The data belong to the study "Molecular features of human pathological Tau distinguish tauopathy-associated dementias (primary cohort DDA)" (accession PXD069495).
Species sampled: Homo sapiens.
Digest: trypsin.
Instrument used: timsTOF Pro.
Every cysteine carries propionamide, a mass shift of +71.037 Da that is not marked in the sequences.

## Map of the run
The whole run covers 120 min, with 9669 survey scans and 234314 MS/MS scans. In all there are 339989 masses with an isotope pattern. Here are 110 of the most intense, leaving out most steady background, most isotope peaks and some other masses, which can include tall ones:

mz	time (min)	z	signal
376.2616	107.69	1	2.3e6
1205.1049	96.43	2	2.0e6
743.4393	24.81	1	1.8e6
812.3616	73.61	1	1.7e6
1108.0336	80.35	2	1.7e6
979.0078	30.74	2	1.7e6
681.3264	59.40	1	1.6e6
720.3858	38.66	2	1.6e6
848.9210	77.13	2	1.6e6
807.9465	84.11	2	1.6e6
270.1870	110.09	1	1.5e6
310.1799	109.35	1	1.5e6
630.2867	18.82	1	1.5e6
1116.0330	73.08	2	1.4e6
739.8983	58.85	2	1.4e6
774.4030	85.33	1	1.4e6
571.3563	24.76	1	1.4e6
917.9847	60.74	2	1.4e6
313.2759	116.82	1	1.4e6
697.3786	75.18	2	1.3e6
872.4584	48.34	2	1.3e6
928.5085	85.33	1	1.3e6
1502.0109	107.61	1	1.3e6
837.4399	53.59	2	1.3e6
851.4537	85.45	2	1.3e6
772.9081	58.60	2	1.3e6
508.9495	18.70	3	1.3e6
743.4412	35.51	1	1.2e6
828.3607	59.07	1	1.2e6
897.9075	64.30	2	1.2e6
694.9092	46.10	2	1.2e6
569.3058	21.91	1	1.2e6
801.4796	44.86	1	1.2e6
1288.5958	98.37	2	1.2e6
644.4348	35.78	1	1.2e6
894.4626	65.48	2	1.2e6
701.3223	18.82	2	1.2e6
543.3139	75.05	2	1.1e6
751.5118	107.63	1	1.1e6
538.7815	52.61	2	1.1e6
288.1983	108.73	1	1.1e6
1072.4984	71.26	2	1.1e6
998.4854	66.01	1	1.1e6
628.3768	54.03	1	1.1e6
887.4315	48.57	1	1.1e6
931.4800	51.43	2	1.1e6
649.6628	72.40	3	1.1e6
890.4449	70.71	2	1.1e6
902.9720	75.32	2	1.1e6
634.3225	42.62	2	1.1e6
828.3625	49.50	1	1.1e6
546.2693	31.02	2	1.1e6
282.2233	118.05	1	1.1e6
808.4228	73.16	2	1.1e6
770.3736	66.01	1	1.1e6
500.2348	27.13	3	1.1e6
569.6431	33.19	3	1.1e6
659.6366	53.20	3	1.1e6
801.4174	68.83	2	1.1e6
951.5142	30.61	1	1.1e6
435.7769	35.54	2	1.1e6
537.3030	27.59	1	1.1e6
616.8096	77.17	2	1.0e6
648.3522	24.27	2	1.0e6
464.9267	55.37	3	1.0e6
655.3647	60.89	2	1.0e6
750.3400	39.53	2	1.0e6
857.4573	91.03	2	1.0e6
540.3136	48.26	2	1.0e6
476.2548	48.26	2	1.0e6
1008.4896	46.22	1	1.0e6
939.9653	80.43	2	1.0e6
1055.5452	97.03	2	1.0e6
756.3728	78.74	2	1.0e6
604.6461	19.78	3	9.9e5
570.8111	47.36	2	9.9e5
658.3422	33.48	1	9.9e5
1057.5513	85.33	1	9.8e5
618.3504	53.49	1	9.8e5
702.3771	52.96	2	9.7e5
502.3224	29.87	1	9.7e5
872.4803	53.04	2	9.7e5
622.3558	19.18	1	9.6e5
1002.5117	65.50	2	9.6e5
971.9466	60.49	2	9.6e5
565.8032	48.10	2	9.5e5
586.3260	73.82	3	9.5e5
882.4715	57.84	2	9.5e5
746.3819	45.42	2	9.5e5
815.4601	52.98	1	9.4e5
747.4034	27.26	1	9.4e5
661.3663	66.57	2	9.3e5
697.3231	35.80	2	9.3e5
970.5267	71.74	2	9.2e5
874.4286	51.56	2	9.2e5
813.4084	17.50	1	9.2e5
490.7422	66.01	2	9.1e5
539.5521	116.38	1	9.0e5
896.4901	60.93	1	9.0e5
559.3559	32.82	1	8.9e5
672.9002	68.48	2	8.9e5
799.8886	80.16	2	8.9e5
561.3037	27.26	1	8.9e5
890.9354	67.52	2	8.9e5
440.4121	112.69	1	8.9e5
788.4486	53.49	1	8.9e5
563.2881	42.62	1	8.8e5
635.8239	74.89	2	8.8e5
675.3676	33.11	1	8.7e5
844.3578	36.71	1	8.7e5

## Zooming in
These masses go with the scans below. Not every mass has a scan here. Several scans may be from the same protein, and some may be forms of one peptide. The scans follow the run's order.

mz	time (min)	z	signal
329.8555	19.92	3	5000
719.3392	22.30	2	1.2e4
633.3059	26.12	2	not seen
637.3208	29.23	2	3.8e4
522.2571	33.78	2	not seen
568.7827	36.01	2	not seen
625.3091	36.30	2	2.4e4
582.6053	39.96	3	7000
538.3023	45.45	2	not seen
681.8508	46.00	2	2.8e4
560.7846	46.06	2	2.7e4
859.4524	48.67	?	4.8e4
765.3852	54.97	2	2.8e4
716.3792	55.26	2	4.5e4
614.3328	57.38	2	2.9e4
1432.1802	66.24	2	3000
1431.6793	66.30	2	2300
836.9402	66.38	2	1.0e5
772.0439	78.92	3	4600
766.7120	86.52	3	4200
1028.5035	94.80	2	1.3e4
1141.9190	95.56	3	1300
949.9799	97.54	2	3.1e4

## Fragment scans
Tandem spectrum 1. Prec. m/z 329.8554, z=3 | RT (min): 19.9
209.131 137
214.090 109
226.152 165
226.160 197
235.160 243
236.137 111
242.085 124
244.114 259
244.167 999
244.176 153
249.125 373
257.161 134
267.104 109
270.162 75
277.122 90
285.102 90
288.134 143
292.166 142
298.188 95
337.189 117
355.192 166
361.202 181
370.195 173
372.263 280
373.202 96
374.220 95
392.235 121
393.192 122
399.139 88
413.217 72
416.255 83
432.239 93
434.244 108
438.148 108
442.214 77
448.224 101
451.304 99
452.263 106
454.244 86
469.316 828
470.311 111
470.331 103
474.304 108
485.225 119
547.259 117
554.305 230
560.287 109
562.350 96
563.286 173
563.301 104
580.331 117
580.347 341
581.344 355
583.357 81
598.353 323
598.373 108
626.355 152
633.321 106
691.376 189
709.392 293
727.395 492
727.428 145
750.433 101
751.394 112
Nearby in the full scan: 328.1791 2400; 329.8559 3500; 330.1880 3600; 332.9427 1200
Likeliest peptide: LFEEPKPK
Conf.: 99%
Peak labels:
235.16,y4(2+)
244.17,y2
355.19,y6-H2O(2+)
372.26,y3
451.30,y4-H2O
469.32,y4
580.35,y5-H2O
598.35,y5
709.39,y6-H2O
727.40,y6

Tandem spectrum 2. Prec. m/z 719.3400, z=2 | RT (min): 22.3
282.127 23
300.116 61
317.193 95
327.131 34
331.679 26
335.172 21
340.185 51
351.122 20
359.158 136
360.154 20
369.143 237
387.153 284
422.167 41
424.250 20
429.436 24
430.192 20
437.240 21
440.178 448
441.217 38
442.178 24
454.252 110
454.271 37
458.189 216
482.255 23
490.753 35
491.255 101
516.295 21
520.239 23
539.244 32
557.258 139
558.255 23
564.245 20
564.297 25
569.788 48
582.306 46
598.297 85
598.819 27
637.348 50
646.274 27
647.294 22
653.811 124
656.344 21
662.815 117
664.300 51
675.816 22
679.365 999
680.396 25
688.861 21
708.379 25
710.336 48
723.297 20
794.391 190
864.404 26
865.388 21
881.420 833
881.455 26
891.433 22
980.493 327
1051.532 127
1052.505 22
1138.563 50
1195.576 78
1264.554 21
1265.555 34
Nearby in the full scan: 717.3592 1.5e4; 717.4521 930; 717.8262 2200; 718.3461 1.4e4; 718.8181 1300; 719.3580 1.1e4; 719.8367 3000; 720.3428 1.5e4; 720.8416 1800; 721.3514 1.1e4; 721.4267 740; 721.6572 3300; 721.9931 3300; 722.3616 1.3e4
Likeliest peptide: (ac)-AEGSAVSDPQHAAR
Conf.: 99%
Peak labels:
300.12,b3
317.19,y3
359.16,a4
369.14,b4-H2O
387.15,b4
430.19,a5
440.18,b5-H2O
441.22,y8(2+)
454.25,y4
458.19,b5
490.75,y9(2+)
539.24,b6-H2O
557.26,b6
569.79,y11(2+)
582.31,y5
598.30,y12(2+)
653.81,y13-H2O(2+)
662.82,y13(2+)
679.37,y6
710.34,prec-H2O(2+)
794.39,y7
864.40,y8-NH3
881.42,y8
980.49,y9
1051.53,y10
1138.56,y11
1195.58,y12

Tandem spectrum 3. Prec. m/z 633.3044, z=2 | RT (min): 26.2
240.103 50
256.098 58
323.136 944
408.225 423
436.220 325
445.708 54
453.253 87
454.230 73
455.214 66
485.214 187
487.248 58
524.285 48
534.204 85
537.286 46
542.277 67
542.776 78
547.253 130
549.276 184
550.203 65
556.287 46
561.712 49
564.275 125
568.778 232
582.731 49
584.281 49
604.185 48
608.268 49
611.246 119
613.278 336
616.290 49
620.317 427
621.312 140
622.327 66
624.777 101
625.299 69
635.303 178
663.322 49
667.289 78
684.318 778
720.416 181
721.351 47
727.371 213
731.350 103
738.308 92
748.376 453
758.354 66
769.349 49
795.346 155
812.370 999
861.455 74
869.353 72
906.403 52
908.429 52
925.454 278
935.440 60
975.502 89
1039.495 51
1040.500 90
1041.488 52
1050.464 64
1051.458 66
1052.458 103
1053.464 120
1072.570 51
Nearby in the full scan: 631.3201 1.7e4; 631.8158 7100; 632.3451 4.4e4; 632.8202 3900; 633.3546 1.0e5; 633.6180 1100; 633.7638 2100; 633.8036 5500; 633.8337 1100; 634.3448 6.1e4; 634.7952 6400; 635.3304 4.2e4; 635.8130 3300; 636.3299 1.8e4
Likeliest peptide: EPNLQAQM(ox)YR
Conf.: 99%
Peak labels:
323.14,b3-H2O
436.22,b4-H2O
454.23,b4
485.21,y3
524.29,internal-PNLQA
549.28,y4-CH4SO
564.28,b5-H2O
568.78,y9(2+)
613.28,y4
620.32,y5-CH4SO
667.29,y5-NH3
684.32,y5
748.38,y6-CH4SO
795.35,y6-NH3
812.37,y6
861.46,y7-CH4SO
908.43,y7-NH3
925.45,y7
975.50,y8-CH4SO
1039.50,y8

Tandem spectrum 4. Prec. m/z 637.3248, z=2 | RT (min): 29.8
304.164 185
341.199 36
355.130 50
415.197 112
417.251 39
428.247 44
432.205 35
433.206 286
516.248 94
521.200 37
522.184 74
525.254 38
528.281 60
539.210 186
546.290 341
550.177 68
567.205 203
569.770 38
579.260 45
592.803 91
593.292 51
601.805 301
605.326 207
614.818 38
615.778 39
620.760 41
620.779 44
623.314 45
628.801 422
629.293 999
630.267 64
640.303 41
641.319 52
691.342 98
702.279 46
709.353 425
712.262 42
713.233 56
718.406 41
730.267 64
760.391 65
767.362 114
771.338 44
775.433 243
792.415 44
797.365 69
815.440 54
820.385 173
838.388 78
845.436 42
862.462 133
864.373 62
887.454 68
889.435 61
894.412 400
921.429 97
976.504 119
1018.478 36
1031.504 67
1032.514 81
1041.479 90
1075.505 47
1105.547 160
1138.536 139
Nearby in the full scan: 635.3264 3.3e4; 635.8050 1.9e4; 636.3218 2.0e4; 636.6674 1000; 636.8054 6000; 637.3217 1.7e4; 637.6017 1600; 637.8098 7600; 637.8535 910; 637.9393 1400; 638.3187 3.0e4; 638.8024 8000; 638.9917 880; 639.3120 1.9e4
Likeliest peptide: APENSGISTLER
Conf.: 99%
Peak labels:
304.16,y2
417.25,y3
539.21,b6-NH3
592.80,y11-H2O(2+)
593.29,y11-NH3(2+)
601.81,y11(2+)
605.33,y5
628.80,prec-NH3(2+)
718.41,y6
775.43,y7
845.44,y8-NH3
862.46,y8
976.50,y9
1105.55,y10

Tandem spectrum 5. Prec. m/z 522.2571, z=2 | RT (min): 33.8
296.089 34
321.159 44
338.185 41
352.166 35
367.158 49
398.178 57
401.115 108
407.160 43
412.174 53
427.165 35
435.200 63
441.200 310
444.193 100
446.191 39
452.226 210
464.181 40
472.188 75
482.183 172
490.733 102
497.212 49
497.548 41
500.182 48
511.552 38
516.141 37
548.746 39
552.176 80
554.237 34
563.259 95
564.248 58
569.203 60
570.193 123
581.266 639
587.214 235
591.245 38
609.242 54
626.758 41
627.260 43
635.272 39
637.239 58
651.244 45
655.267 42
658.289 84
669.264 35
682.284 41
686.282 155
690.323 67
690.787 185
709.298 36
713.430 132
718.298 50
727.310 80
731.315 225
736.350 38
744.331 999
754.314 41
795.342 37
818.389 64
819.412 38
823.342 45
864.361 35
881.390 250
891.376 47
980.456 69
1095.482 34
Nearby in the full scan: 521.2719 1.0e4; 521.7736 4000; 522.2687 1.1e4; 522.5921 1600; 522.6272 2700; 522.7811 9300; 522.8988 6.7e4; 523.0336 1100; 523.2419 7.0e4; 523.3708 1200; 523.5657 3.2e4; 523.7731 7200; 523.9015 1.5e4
Likeliest peptide: PQQDALEDK
Conf.: 40%
Peak labels:
690.32,y6
818.39,y7

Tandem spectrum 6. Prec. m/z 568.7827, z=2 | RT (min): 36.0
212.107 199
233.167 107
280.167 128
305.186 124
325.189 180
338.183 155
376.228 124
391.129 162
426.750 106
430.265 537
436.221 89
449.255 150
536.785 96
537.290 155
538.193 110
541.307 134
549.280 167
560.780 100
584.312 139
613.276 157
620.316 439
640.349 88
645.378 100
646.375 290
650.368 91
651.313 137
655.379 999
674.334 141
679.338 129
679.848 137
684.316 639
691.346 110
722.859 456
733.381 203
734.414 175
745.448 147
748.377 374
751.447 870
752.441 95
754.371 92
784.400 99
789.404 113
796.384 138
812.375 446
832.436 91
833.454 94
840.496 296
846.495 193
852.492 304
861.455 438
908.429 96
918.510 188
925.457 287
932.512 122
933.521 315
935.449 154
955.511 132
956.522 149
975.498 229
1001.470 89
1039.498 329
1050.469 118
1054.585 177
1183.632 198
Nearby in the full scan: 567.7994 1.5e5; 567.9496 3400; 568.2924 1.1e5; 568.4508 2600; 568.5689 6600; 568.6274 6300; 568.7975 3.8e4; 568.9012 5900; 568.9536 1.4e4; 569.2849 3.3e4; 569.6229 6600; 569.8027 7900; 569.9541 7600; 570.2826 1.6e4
Against scan 3, the neutral mass is about 129.04 Da lighter. Shared peaks include scan 3's y4, y5, y6, y7 and y8. Moved by the same mass: scan 3's b4 to 325.19 (b3 here).
Likeliest peptide: PNLQAQM(ox)YR
Conf.: 99%
Peak labels:
212.11,b2
325.19,b3
338.18,y2
436.22,b4-NH3
536.79,prec-CH4SO(2+)
549.28,y4-CH4SO
613.28,y4
620.32,y5-CH4SO
684.32,y5
748.38,y6-CH4SO
812.38,y6
861.46,y7-CH4SO
908.43,y7-NH3
925.46,y7
975.50,y8-CH4SO
1039.50,y8

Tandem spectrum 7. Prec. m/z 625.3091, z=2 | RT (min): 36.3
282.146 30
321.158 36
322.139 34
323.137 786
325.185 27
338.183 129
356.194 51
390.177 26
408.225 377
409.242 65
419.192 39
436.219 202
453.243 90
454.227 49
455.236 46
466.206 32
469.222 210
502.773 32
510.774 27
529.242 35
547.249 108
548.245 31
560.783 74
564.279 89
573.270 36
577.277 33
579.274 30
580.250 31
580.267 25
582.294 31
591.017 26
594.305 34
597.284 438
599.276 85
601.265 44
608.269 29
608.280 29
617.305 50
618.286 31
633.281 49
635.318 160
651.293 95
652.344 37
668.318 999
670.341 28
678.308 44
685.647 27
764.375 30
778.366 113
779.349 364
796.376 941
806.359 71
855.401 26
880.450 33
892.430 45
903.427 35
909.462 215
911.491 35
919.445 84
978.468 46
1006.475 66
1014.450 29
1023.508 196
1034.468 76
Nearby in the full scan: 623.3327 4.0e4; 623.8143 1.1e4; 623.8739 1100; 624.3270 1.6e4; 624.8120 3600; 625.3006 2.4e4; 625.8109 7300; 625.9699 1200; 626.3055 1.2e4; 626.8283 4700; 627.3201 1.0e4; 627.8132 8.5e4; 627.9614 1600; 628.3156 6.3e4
Against scan 3, this peptide measures about 15.99 Da lighter. The peaks in common include that scan's b4. Moved by the same mass: scan 3's y3 to 469.22, y4 to 597.28, y5 to 668.32, y6 to 796.38, y7 to 909.46.
Likeliest peptide: EPNLQAQMYR
Conf.: 99%
Peak labels:
321.16,y2-NH3
323.14,b3-H2O
325.19,internal-PNL
338.18,y2
356.19,internal-NLQ
390.18,y6-NH3(2+)
436.22,b4-H2O
453.24,internal-PNLQ
454.23,b4
455.24,y7(2+)
469.22,y3
560.78,y9(2+)
564.28,b5-H2O
579.27,y4-H2O
580.25,y4-NH3
582.29,b5
597.28,y4
635.32,b6-H2O
651.29,y5-NH3
652.34,internal-PNLQAQ
668.32,y5
779.35,y6-NH3
796.38,y6
892.43,y7-NH3
909.46,y7
1006.48,y8-NH3
1023.51,y8

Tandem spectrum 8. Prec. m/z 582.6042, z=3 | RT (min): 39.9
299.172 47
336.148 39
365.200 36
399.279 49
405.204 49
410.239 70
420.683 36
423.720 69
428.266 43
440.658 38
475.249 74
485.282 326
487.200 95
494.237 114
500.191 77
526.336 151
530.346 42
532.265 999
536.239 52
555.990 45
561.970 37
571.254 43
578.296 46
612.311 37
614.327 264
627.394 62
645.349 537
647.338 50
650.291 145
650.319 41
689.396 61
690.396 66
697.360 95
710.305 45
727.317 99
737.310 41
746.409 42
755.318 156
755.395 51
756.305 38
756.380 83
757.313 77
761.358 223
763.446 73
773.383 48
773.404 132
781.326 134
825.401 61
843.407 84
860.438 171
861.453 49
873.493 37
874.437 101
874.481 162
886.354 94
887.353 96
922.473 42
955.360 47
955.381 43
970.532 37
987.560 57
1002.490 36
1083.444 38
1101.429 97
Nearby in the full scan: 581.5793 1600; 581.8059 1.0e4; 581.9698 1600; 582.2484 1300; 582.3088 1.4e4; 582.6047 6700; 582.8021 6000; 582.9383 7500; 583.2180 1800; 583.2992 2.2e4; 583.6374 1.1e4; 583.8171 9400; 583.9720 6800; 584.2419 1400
Likeliest peptide: NIHESCMSQIGWNR
Conf.: 99%
Peak labels:
299.17,internal-QIG
365.20,b3
475.25,y3
487.20,b8(2+)
494.24,b4
532.27,y4
645.35,y5
727.32,a6
737.31,b6-H2O
755.32,b6
756.38,y6-NH3
773.40,y6
843.41,y7-NH3
860.44,y7
886.35,b7
887.35,b7+i
955.38,b8-H2O
1083.44,b9-H2O
1101.43,b9
Looks chimeric with: KGQLVYGQLM(ox)EPVNR/3 at m/z 583.31, with y4 485.28, b5 526.34, y5 614.33, b8 874.48, b9 987.56

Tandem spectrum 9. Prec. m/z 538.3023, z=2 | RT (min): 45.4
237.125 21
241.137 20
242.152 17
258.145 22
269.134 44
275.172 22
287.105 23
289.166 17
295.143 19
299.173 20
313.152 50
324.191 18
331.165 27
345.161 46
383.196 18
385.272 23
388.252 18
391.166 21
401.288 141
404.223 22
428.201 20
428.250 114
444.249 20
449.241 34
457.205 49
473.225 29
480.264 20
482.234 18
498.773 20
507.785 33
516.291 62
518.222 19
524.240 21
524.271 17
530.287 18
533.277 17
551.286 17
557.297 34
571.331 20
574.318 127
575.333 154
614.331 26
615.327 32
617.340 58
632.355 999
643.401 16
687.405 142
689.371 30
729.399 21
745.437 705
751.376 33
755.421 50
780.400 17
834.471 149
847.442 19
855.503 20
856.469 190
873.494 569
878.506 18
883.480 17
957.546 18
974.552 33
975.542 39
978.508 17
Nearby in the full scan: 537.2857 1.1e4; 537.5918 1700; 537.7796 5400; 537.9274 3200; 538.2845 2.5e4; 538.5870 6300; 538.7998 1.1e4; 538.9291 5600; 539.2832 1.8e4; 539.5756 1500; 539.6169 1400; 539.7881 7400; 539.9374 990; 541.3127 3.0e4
Likeliest peptide: TTQIGCLLR
Conf.: 99%
Peak labels:
242.15,internal-QI
299.17,internal-QIG
313.15,b3-H2O
331.17,b3
345.16,internal-IGC
401.29,y3
444.25,b4
575.33,y4
615.33,y5-NH3
632.36,y5
745.44,y6
856.47,y7-NH3
873.49,y7
883.48,b8-H2O
974.55,y8

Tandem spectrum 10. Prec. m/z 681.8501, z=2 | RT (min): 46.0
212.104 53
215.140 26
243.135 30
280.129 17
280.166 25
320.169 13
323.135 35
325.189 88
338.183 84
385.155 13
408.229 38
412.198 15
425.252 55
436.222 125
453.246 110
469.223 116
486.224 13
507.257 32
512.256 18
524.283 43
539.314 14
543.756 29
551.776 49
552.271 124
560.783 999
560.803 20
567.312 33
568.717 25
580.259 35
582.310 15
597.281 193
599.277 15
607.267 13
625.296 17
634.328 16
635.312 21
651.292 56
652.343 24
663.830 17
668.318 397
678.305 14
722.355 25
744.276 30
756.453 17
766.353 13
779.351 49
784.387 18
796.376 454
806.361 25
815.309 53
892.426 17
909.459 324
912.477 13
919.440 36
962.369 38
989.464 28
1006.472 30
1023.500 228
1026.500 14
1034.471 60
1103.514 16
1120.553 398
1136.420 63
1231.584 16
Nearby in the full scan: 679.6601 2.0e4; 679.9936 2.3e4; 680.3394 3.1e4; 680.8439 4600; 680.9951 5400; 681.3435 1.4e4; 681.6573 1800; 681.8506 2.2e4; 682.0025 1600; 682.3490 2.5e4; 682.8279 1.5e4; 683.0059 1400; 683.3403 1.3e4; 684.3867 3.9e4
Relative to scan 7, the neutral mass is about 113.08 Da heavier. Shared peaks include scan 7's y2, y3, y4, y5, y6, y7, y8 and y9(2+). Shifted by that mass: scan 7's b4 to 567.31 (b5 here).
Likeliest peptide: LEPNLQAQMYR
Conf.: 99%
Peak labels:
212.10,internal-PN
215.14,a2
243.14,b2
320.17,y2-H2O
325.19,internal-PNL
338.18,y2
436.22,b4-H2O
453.25,internal-PNLQ
469.22,y3
512.26,y8(2+)
524.28,internal-PNLQA
552.27,y9-NH3(2+)
560.78,y9(2+)
567.31,b5
580.26,y4-NH3
597.28,y4
625.30,y10(2+)
651.29,y5-NH3
652.34,internal-PNLQAQ
668.32,y5
779.35,y6-NH3
796.38,y6
892.43,y7-NH3
909.46,y7
1006.47,y8-NH3
1023.50,y8
1120.55,y9
1231.58,y10-H2O

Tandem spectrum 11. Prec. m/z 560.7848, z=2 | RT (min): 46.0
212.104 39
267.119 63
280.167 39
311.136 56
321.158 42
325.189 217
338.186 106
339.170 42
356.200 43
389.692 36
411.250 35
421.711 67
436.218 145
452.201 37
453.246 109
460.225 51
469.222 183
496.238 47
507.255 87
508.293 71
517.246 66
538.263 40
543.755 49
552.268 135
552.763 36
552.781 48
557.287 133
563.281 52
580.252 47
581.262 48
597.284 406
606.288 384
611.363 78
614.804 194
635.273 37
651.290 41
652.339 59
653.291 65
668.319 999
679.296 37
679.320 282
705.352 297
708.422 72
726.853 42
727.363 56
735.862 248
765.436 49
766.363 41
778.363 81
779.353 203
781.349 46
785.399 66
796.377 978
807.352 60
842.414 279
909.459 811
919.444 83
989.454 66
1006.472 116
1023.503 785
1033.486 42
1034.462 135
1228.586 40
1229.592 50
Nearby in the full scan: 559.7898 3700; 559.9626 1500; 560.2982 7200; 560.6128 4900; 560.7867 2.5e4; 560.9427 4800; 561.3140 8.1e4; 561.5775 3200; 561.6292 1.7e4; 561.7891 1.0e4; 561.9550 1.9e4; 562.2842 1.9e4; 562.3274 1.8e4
Relative to scan 6, this peptide measures about 16.00 Da lighter. The peaks in common include scan 6's b2, b3 and y2. Moved by the same mass: that scan's y4 to 597.28, y5 to 668.32, y6 to 796.38, y7 to 909.46, y8 to 1023.50.
Likeliest peptide: PNLQAQMYR
Conf.: 99%
Peak labels:
212.10,b2
321.16,y2-NH3
325.19,b3
338.19,y2
436.22,b4-NH3
452.20,y3-NH3
453.25,b4
469.22,y3
507.26,b5-NH3
552.27,prec-NH3(2+)
580.25,y4-NH3
597.28,y4
651.29,y5-NH3
652.34,b6
668.32,y5
766.36,b7-NH3
779.35,y6-NH3
796.38,y6
909.46,y7
1006.47,y8-NH3
1023.50,y8

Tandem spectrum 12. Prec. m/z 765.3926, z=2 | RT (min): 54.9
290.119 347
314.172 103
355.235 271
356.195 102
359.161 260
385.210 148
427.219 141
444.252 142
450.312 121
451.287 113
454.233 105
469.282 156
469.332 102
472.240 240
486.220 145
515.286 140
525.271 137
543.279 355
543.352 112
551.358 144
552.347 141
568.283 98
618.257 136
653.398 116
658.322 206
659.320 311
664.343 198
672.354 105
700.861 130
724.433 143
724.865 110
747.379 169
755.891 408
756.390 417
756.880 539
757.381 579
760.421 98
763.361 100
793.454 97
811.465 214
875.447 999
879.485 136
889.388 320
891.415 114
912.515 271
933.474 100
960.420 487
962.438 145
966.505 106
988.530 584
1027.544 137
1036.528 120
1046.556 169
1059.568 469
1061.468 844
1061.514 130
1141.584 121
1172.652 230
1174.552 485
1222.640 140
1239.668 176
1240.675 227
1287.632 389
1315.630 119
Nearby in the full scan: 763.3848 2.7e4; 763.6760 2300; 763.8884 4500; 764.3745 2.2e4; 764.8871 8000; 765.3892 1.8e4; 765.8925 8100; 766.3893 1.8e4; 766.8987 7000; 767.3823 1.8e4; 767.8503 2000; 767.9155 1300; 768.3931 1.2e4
Likeliest peptide: LTCNDTSAALLISH
Conf.: 99%
Peak labels:
356.20,y3
469.28,y4
618.26,b5
653.40,y6
658.32,y12(2+)
724.43,y7
756.39,prec-H2O(2+)
756.88,prec-NH3(2+)
757.38,prec-NH3(2+)+i
793.45,y8-H2O
811.47,y8
912.52,y9
1027.54,y10
1141.58,y11
1315.63,y12

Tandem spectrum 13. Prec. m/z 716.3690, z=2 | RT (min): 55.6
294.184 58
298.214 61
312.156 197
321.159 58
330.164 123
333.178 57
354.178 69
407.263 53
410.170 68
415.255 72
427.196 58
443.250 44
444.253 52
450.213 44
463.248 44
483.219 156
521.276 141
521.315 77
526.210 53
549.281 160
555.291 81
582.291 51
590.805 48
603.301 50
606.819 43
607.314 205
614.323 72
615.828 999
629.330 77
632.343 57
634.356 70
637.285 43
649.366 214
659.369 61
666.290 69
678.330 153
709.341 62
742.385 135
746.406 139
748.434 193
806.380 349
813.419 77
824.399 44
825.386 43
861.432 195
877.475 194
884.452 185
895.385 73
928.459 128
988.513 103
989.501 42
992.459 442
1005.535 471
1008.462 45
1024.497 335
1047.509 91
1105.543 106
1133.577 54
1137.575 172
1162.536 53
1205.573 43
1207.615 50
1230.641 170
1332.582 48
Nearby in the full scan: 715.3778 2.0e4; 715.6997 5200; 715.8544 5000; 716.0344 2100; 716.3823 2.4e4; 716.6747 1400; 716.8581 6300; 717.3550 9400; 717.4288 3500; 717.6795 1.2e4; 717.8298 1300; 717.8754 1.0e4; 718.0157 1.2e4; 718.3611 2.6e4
Likeliest peptide: SNPQQEVQNIFK
Conf.: 99%
Peak labels:
294.18,y2
354.18,internal-PQQ
407.26,y3
410.17,b4-NH3
427.20,b4
483.22,internal-PQQE
521.32,y4
582.29,internal-PQQEV
606.82,y10-H2O(2+)
607.31,y10-NH3(2+)
615.83,y10(2+)
632.34,y5-NH3
649.37,y5
666.29,b6-H2O
748.43,y6
877.48,y7
988.51,y8-NH3
1005.54,y8
1133.58,y9
1230.64,y10

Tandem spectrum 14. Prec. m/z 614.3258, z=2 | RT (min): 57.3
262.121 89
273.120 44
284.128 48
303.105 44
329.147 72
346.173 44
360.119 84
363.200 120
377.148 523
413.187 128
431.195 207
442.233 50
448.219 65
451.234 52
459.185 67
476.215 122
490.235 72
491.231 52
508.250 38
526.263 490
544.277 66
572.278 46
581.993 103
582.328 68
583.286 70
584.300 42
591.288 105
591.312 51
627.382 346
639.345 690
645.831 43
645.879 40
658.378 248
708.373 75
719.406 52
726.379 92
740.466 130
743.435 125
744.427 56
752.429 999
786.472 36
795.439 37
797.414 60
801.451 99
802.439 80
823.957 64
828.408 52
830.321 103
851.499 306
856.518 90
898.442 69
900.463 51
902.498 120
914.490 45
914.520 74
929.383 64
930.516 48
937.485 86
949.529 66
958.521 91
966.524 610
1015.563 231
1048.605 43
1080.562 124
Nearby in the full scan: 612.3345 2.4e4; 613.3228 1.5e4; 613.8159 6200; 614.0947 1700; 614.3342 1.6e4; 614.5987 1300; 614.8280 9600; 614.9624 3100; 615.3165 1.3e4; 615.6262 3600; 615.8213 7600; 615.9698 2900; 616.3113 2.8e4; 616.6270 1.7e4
Likeliest peptide: FNDVLLYTSR
Conf.: 99%
Peak labels:
262.12,b2
329.15,internal-NDV
346.17,y3-NH3
360.12,b3-NH3
363.20,y3
377.15,b3
442.23,internal-NDVL
448.22,a4
459.19,b4-NH3
476.22,b4
508.25,y4-H2O
526.26,y4
572.28,b5-NH3
639.35,y5
752.43,y6
851.50,y7
966.52,y8
1080.56,y9

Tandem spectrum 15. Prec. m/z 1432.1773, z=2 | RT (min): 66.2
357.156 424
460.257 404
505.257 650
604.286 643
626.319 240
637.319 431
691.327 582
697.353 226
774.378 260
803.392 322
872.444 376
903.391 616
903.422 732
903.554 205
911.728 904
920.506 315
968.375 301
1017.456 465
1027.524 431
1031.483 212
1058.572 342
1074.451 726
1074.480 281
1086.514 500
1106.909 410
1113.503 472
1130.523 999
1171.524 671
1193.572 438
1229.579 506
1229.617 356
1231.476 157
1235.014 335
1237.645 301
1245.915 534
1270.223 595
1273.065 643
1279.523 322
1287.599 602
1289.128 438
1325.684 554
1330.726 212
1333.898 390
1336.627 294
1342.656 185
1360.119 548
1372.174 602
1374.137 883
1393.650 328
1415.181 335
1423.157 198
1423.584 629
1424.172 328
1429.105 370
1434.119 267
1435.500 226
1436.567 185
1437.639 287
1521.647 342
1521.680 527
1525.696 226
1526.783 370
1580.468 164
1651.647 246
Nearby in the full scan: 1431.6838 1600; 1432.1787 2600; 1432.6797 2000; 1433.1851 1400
Likeliest peptide: CISEVQAN(deam)NVVLGQYVGNPDGEGEATK
Conf.: 50%
Competing matches: CISEVQANN(deam)VVLGQYVGNPDGEGEATK - 25%; CISEVQ(deam)ANNVVLGQYVGNPDGEGEATK - 10%
The doubt is over which residue is modified.
Peak labels (first sequence):
357.16,b3-H2O
505.26,y5
691.33,y7
903.39,y9
1017.46,y10
1031.48,y20(2+)
1074.48,y11
1113.50,b10-NH3
1130.52,b10
1229.58,b11
1336.63,y13
1342.66,b12
1423.16,prec-H2O(2+)
1521.68,y15

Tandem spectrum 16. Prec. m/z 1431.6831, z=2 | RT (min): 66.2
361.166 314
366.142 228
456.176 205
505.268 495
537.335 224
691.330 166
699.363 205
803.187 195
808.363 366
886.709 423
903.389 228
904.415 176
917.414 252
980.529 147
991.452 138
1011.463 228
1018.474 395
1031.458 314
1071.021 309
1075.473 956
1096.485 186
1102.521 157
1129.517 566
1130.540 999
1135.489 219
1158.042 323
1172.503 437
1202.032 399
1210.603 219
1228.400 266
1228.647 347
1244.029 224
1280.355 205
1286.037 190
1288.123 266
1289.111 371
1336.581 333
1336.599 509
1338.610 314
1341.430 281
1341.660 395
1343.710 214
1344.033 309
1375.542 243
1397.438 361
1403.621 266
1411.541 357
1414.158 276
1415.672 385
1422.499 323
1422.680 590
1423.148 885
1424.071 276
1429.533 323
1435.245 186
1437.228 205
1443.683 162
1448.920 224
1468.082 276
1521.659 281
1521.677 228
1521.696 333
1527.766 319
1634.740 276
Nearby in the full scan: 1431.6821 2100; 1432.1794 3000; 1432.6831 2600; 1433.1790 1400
Likeliest peptide: CISEVQANNVVLGQYVGNPDGEGEATK
Conf.: 90%
Peak labels:
505.27,y5
691.33,y7
903.39,y9
1129.52,b10
1130.54,y22(2+)
1210.60,b11-H2O
1288.12,y25(2+)
1336.60,y13
1341.66,b12
1422.68,prec-H2O(2+)
1423.15,prec-NH3(2+)
1521.68,y15
1634.74,y16

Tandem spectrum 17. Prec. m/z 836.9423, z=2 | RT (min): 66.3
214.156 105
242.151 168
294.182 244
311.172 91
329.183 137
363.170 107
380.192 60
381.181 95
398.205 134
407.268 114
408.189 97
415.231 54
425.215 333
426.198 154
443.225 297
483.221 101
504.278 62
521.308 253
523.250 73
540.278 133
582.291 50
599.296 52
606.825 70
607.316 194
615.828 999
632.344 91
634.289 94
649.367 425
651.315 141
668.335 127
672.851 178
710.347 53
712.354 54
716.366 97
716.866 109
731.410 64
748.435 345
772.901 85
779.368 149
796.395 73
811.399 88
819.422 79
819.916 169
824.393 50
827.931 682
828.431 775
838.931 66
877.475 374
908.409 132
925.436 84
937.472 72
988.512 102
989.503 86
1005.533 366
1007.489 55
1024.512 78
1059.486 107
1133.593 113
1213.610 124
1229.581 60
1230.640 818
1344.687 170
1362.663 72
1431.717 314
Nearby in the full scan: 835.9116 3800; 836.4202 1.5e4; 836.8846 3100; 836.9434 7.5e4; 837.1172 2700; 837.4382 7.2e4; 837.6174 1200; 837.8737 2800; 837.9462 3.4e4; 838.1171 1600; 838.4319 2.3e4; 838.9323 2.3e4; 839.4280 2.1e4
Against scan 13, the neutral mass is about 241.15 Da heavier. Shared peaks include scan 13's y4, y5, y6, y7, y8, y9, y10 and y10(2+). Moved by the same mass: scan 13's b4 to 668.34 (b6 here).
Likeliest peptide: QLSNPQQEVQNIFK
Conf.: 99%
Peak labels:
214.16,a2
242.15,b2
294.18,y2
311.17,b3-H2O
329.18,b3
407.27,y3
415.23,a4
425.22,b4-H2O
426.20,b4-NH3
443.23,b4
483.22,internal-PQQE
504.28,y4-NH3
521.31,y4
523.25,b5-NH3
540.28,b5
582.29,internal-PQQEV
606.83,y10-H2O(2+)
607.32,y10-NH3(2+)
615.83,y10(2+)
632.34,y5-NH3
649.37,y5
651.32,b6-NH3
668.34,b6
672.85,y11(2+)
710.35,internal-PQQEVQ
716.37,y12(2+)
716.87,y12(2+)+i
731.41,y6-NH3
748.44,y6
772.90,y13(2+)
779.37,b7-NH3
796.40,b7
827.93,prec-H2O(2+)
828.43,prec-NH3(2+)
877.48,y7
908.41,b8-NH3
925.44,b8
988.51,y8-NH3
1005.53,y8
1007.49,b9-NH3
1024.51,b9
1133.59,y9
1213.61,y10-NH3
1230.64,y10
1344.69,y11
1362.66,b12-NH3
1431.72,y12

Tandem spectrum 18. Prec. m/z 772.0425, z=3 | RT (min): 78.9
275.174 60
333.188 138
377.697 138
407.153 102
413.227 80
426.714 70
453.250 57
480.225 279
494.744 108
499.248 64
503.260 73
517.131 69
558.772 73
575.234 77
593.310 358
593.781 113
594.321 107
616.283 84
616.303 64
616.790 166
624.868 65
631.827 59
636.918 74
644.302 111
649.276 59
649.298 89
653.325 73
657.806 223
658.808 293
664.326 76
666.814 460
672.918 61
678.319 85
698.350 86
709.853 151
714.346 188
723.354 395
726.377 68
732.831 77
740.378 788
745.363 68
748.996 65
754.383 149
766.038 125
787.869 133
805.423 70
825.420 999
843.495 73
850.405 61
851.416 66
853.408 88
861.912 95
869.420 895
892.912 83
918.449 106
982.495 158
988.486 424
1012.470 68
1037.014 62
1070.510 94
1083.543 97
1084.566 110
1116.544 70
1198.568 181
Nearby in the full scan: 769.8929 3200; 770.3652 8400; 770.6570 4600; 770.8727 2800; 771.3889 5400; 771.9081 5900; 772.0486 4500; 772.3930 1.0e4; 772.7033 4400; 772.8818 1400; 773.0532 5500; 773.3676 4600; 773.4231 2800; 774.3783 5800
Likeliest peptide: LRPDANSAYQDTLEFLM(ox)ASR
Conf.: 99%
Peak labels:
333.19,y3
377.70,b7(2+)
407.15,internal-YQD
480.23,y4
494.74,b9(2+)
558.77,b10(2+)
593.31,y5
616.28,b11(2+)
657.81,b12-H2O(2+)
666.81,b12(2+)
714.35,b13-H2O(2+)
723.35,b13(2+)
740.38,y6
745.36,y12(2+)
754.38,b7
766.04,prec-H2O(3+)
787.87,b14(2+)
805.42,y7-CH4SO
825.42,b8
851.42,y7-H2O
869.42,y7
982.50,y8
988.49,b9
1070.51,b19(2+)
1083.54,y9
1116.54,b10
1198.57,y10

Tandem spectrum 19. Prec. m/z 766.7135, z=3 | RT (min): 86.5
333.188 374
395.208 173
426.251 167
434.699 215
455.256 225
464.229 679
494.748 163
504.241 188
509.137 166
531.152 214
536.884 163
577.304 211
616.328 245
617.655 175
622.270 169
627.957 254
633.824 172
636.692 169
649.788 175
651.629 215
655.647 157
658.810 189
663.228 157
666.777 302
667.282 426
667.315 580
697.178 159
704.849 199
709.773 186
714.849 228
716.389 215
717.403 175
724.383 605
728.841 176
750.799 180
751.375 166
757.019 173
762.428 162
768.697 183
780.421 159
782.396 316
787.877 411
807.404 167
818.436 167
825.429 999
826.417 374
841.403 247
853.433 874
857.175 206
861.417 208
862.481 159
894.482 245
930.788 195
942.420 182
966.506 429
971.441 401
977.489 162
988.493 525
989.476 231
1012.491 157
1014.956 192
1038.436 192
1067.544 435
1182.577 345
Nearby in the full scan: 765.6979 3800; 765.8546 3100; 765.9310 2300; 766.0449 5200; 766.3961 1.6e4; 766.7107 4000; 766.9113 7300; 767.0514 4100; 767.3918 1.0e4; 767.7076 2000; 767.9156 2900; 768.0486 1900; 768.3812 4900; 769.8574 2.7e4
Against scan 18, this peptide measures about 15.99 Da lighter. Recurring here: scan 18's b8, b9, b9(2+), b14(2+) and y3. Moved by the same mass: that scan's y4 to 464.23, y6 to 724.38, y7 to 853.43, y8 to 966.51, y9 to 1067.54.
Likeliest peptide: LRPDANSAYQDTLEFLMASR
Conf.: 99%
Peak labels:
333.19,y3
464.23,y4
494.75,b9(2+)
577.30,y5
714.85,b13-NH3(2+)
724.38,y6
728.84,y12-NH3(2+)
787.88,b14(2+)
807.40,b8-H2O
825.43,b8
853.43,y7
861.42,b15(2+)
966.51,y8
971.44,b9-NH3
988.49,b9
1014.96,y18(2+)
1067.54,y9
1182.58,y10

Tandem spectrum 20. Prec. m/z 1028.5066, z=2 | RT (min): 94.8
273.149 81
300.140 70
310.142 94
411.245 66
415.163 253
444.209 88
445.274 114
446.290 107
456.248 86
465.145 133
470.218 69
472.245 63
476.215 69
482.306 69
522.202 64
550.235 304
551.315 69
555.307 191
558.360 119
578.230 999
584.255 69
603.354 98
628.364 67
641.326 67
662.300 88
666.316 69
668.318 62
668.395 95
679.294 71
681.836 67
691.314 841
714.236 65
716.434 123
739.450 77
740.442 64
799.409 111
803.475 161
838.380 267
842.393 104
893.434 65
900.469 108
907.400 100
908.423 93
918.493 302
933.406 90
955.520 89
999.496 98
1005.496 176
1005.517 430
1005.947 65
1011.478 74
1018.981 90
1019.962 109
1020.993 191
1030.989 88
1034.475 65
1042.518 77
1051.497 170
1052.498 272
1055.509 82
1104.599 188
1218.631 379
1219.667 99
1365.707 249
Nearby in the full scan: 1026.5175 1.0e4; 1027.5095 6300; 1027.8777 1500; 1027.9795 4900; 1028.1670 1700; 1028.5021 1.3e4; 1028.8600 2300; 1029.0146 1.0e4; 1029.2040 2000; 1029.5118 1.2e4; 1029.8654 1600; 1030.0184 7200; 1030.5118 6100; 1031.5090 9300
Likeliest peptide: not identified

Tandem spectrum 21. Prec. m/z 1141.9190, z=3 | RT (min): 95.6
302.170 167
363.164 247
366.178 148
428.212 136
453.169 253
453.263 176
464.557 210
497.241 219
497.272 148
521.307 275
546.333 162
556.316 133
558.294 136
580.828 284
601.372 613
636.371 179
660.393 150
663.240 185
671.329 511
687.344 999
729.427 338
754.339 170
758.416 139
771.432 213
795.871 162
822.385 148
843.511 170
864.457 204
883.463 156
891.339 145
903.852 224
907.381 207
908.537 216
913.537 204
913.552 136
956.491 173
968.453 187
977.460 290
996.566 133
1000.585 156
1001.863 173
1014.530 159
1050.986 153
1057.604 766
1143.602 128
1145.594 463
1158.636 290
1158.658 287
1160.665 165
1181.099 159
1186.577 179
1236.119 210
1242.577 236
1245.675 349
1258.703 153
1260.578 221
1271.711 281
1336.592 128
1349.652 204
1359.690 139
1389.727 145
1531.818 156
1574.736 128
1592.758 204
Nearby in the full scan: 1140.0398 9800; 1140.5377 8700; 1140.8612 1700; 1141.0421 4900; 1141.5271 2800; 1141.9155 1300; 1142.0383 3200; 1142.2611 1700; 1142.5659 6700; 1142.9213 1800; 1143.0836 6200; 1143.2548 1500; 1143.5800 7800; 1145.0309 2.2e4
Likeliest peptide: FSGAPNLPVYVVDCSSSGTSILTGSAIQVQNIK
Conf.: 90%
Peak labels:
302.17,internal-TSI
363.16,b4
521.31,internal-PNLPV
601.37,y5
636.37,y12(2+)
687.34,b7
729.43,y6
883.46,b9
913.55,y8
1000.59,y9
1057.60,y10
1145.59,b11
1158.66,y11
1181.10,y23-NH3(2+)
1271.71,y12
1359.69,b13

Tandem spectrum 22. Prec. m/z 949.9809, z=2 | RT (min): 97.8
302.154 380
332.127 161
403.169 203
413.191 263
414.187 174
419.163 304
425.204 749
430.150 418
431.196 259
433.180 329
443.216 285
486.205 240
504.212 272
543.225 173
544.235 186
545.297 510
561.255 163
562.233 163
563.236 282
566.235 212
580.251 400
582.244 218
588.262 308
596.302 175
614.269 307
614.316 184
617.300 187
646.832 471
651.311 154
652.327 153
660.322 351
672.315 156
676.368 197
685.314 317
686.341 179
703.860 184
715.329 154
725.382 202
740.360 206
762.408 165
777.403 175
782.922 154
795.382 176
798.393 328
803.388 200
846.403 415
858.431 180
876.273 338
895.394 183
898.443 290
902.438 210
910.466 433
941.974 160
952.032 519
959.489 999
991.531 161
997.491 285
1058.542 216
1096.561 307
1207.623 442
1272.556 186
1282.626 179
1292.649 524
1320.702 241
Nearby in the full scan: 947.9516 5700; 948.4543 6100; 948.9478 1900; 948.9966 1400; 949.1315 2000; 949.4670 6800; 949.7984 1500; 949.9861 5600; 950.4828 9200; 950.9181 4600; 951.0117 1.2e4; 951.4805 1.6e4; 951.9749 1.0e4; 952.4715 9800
Likeliest peptide: DVMSALWVSGLDSSYLR
Conf.: 99%
Peak labels:
433.18,b4
486.21,b5-H2O
504.21,b5
617.30,b6
725.38,y13-NH3(2+)
740.36,y6
777.40,y14(2+)
803.39,b7
902.44,b8
910.47,y8
997.49,y9
1096.56,y10
1282.63,y11

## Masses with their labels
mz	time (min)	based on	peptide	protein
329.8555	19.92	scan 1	LFEEPKPK	FARP1
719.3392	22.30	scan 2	(ac)-AEGSAVSDPQHAAR	GAN
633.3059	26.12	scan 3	EPNLQAQM(ox)YR	AP2A2
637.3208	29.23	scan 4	APENSGISTLER	FARP1
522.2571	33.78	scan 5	PQQDALEDK (only a guess)	FARP1, if the peptide is right
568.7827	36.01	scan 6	PNLQAQM(ox)YR	AP2A2
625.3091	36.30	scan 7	EPNLQAQMYR	AP2A2
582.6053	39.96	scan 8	NIHESCMSQIGWNR	G6PD
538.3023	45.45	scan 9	TTQIGCLLR	AP2A2
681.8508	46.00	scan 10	LEPNLQAQMYR	AP2A2
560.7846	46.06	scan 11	PNLQAQMYR	AP2A2
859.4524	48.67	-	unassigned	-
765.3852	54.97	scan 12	LTCNDTSAALLISH	FARP1
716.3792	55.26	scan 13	SNPQQEVQNIFK	AP2A2
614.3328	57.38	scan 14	FNDVLLYTSR	FARP1
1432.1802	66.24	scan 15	CISEVQAN(deam)NVVLGQYVGNPDGEGEATK (site uncertain)	G6PD
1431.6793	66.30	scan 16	CISEVQANNVVLGQYVGNPDGEGEATK	G6PD
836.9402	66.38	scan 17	QLSNPQQEVQNIFK	AP2A2
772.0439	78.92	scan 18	LRPDANSAYQDTLEFLM(ox)ASR	FARP1
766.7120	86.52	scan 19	LRPDANSAYQDTLEFLMASR	FARP1
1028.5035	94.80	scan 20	unassigned	-
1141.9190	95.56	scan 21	FSGAPNLPVYVVDCSSSGTSILTGSAIQVQNIK	SMCHD1
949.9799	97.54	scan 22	DVMSALWVSGLDSSYLR	GAN

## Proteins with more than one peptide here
- Scans 1, 4, 12, 14, 18 and 19: 5 peptides of FERM, ARHGEF and pleckstrin domain-containing protein 1 (FARP1, Q9Y4F1). These scans cover residues 16-27, 149-162, 280-299, 318-325 and 782-791 of its 1045 residues. Scan 5 may belong here too.
- Scans 2 and 22: 2 peptides of Gigaxonin (GAN, Q9H2C0). These scans cover residues 2-15 and 216-232 of its 597 residues.
- Scans 3, 6, 7, 9, 10, 11, 13 and 17: 6 peptides of AP-2 complex subunit alpha-2 (AP2A2, O94973). These scans cover residues 843-856 and 898-917 of its 939 residues.
- Scans 8, 15 and 16: 2 peptides of Glucose-6-phosphate 1-dehydrogenase (G6PD, P11413). These scans cover residues 153-166 and 294-320 of its 515 residues.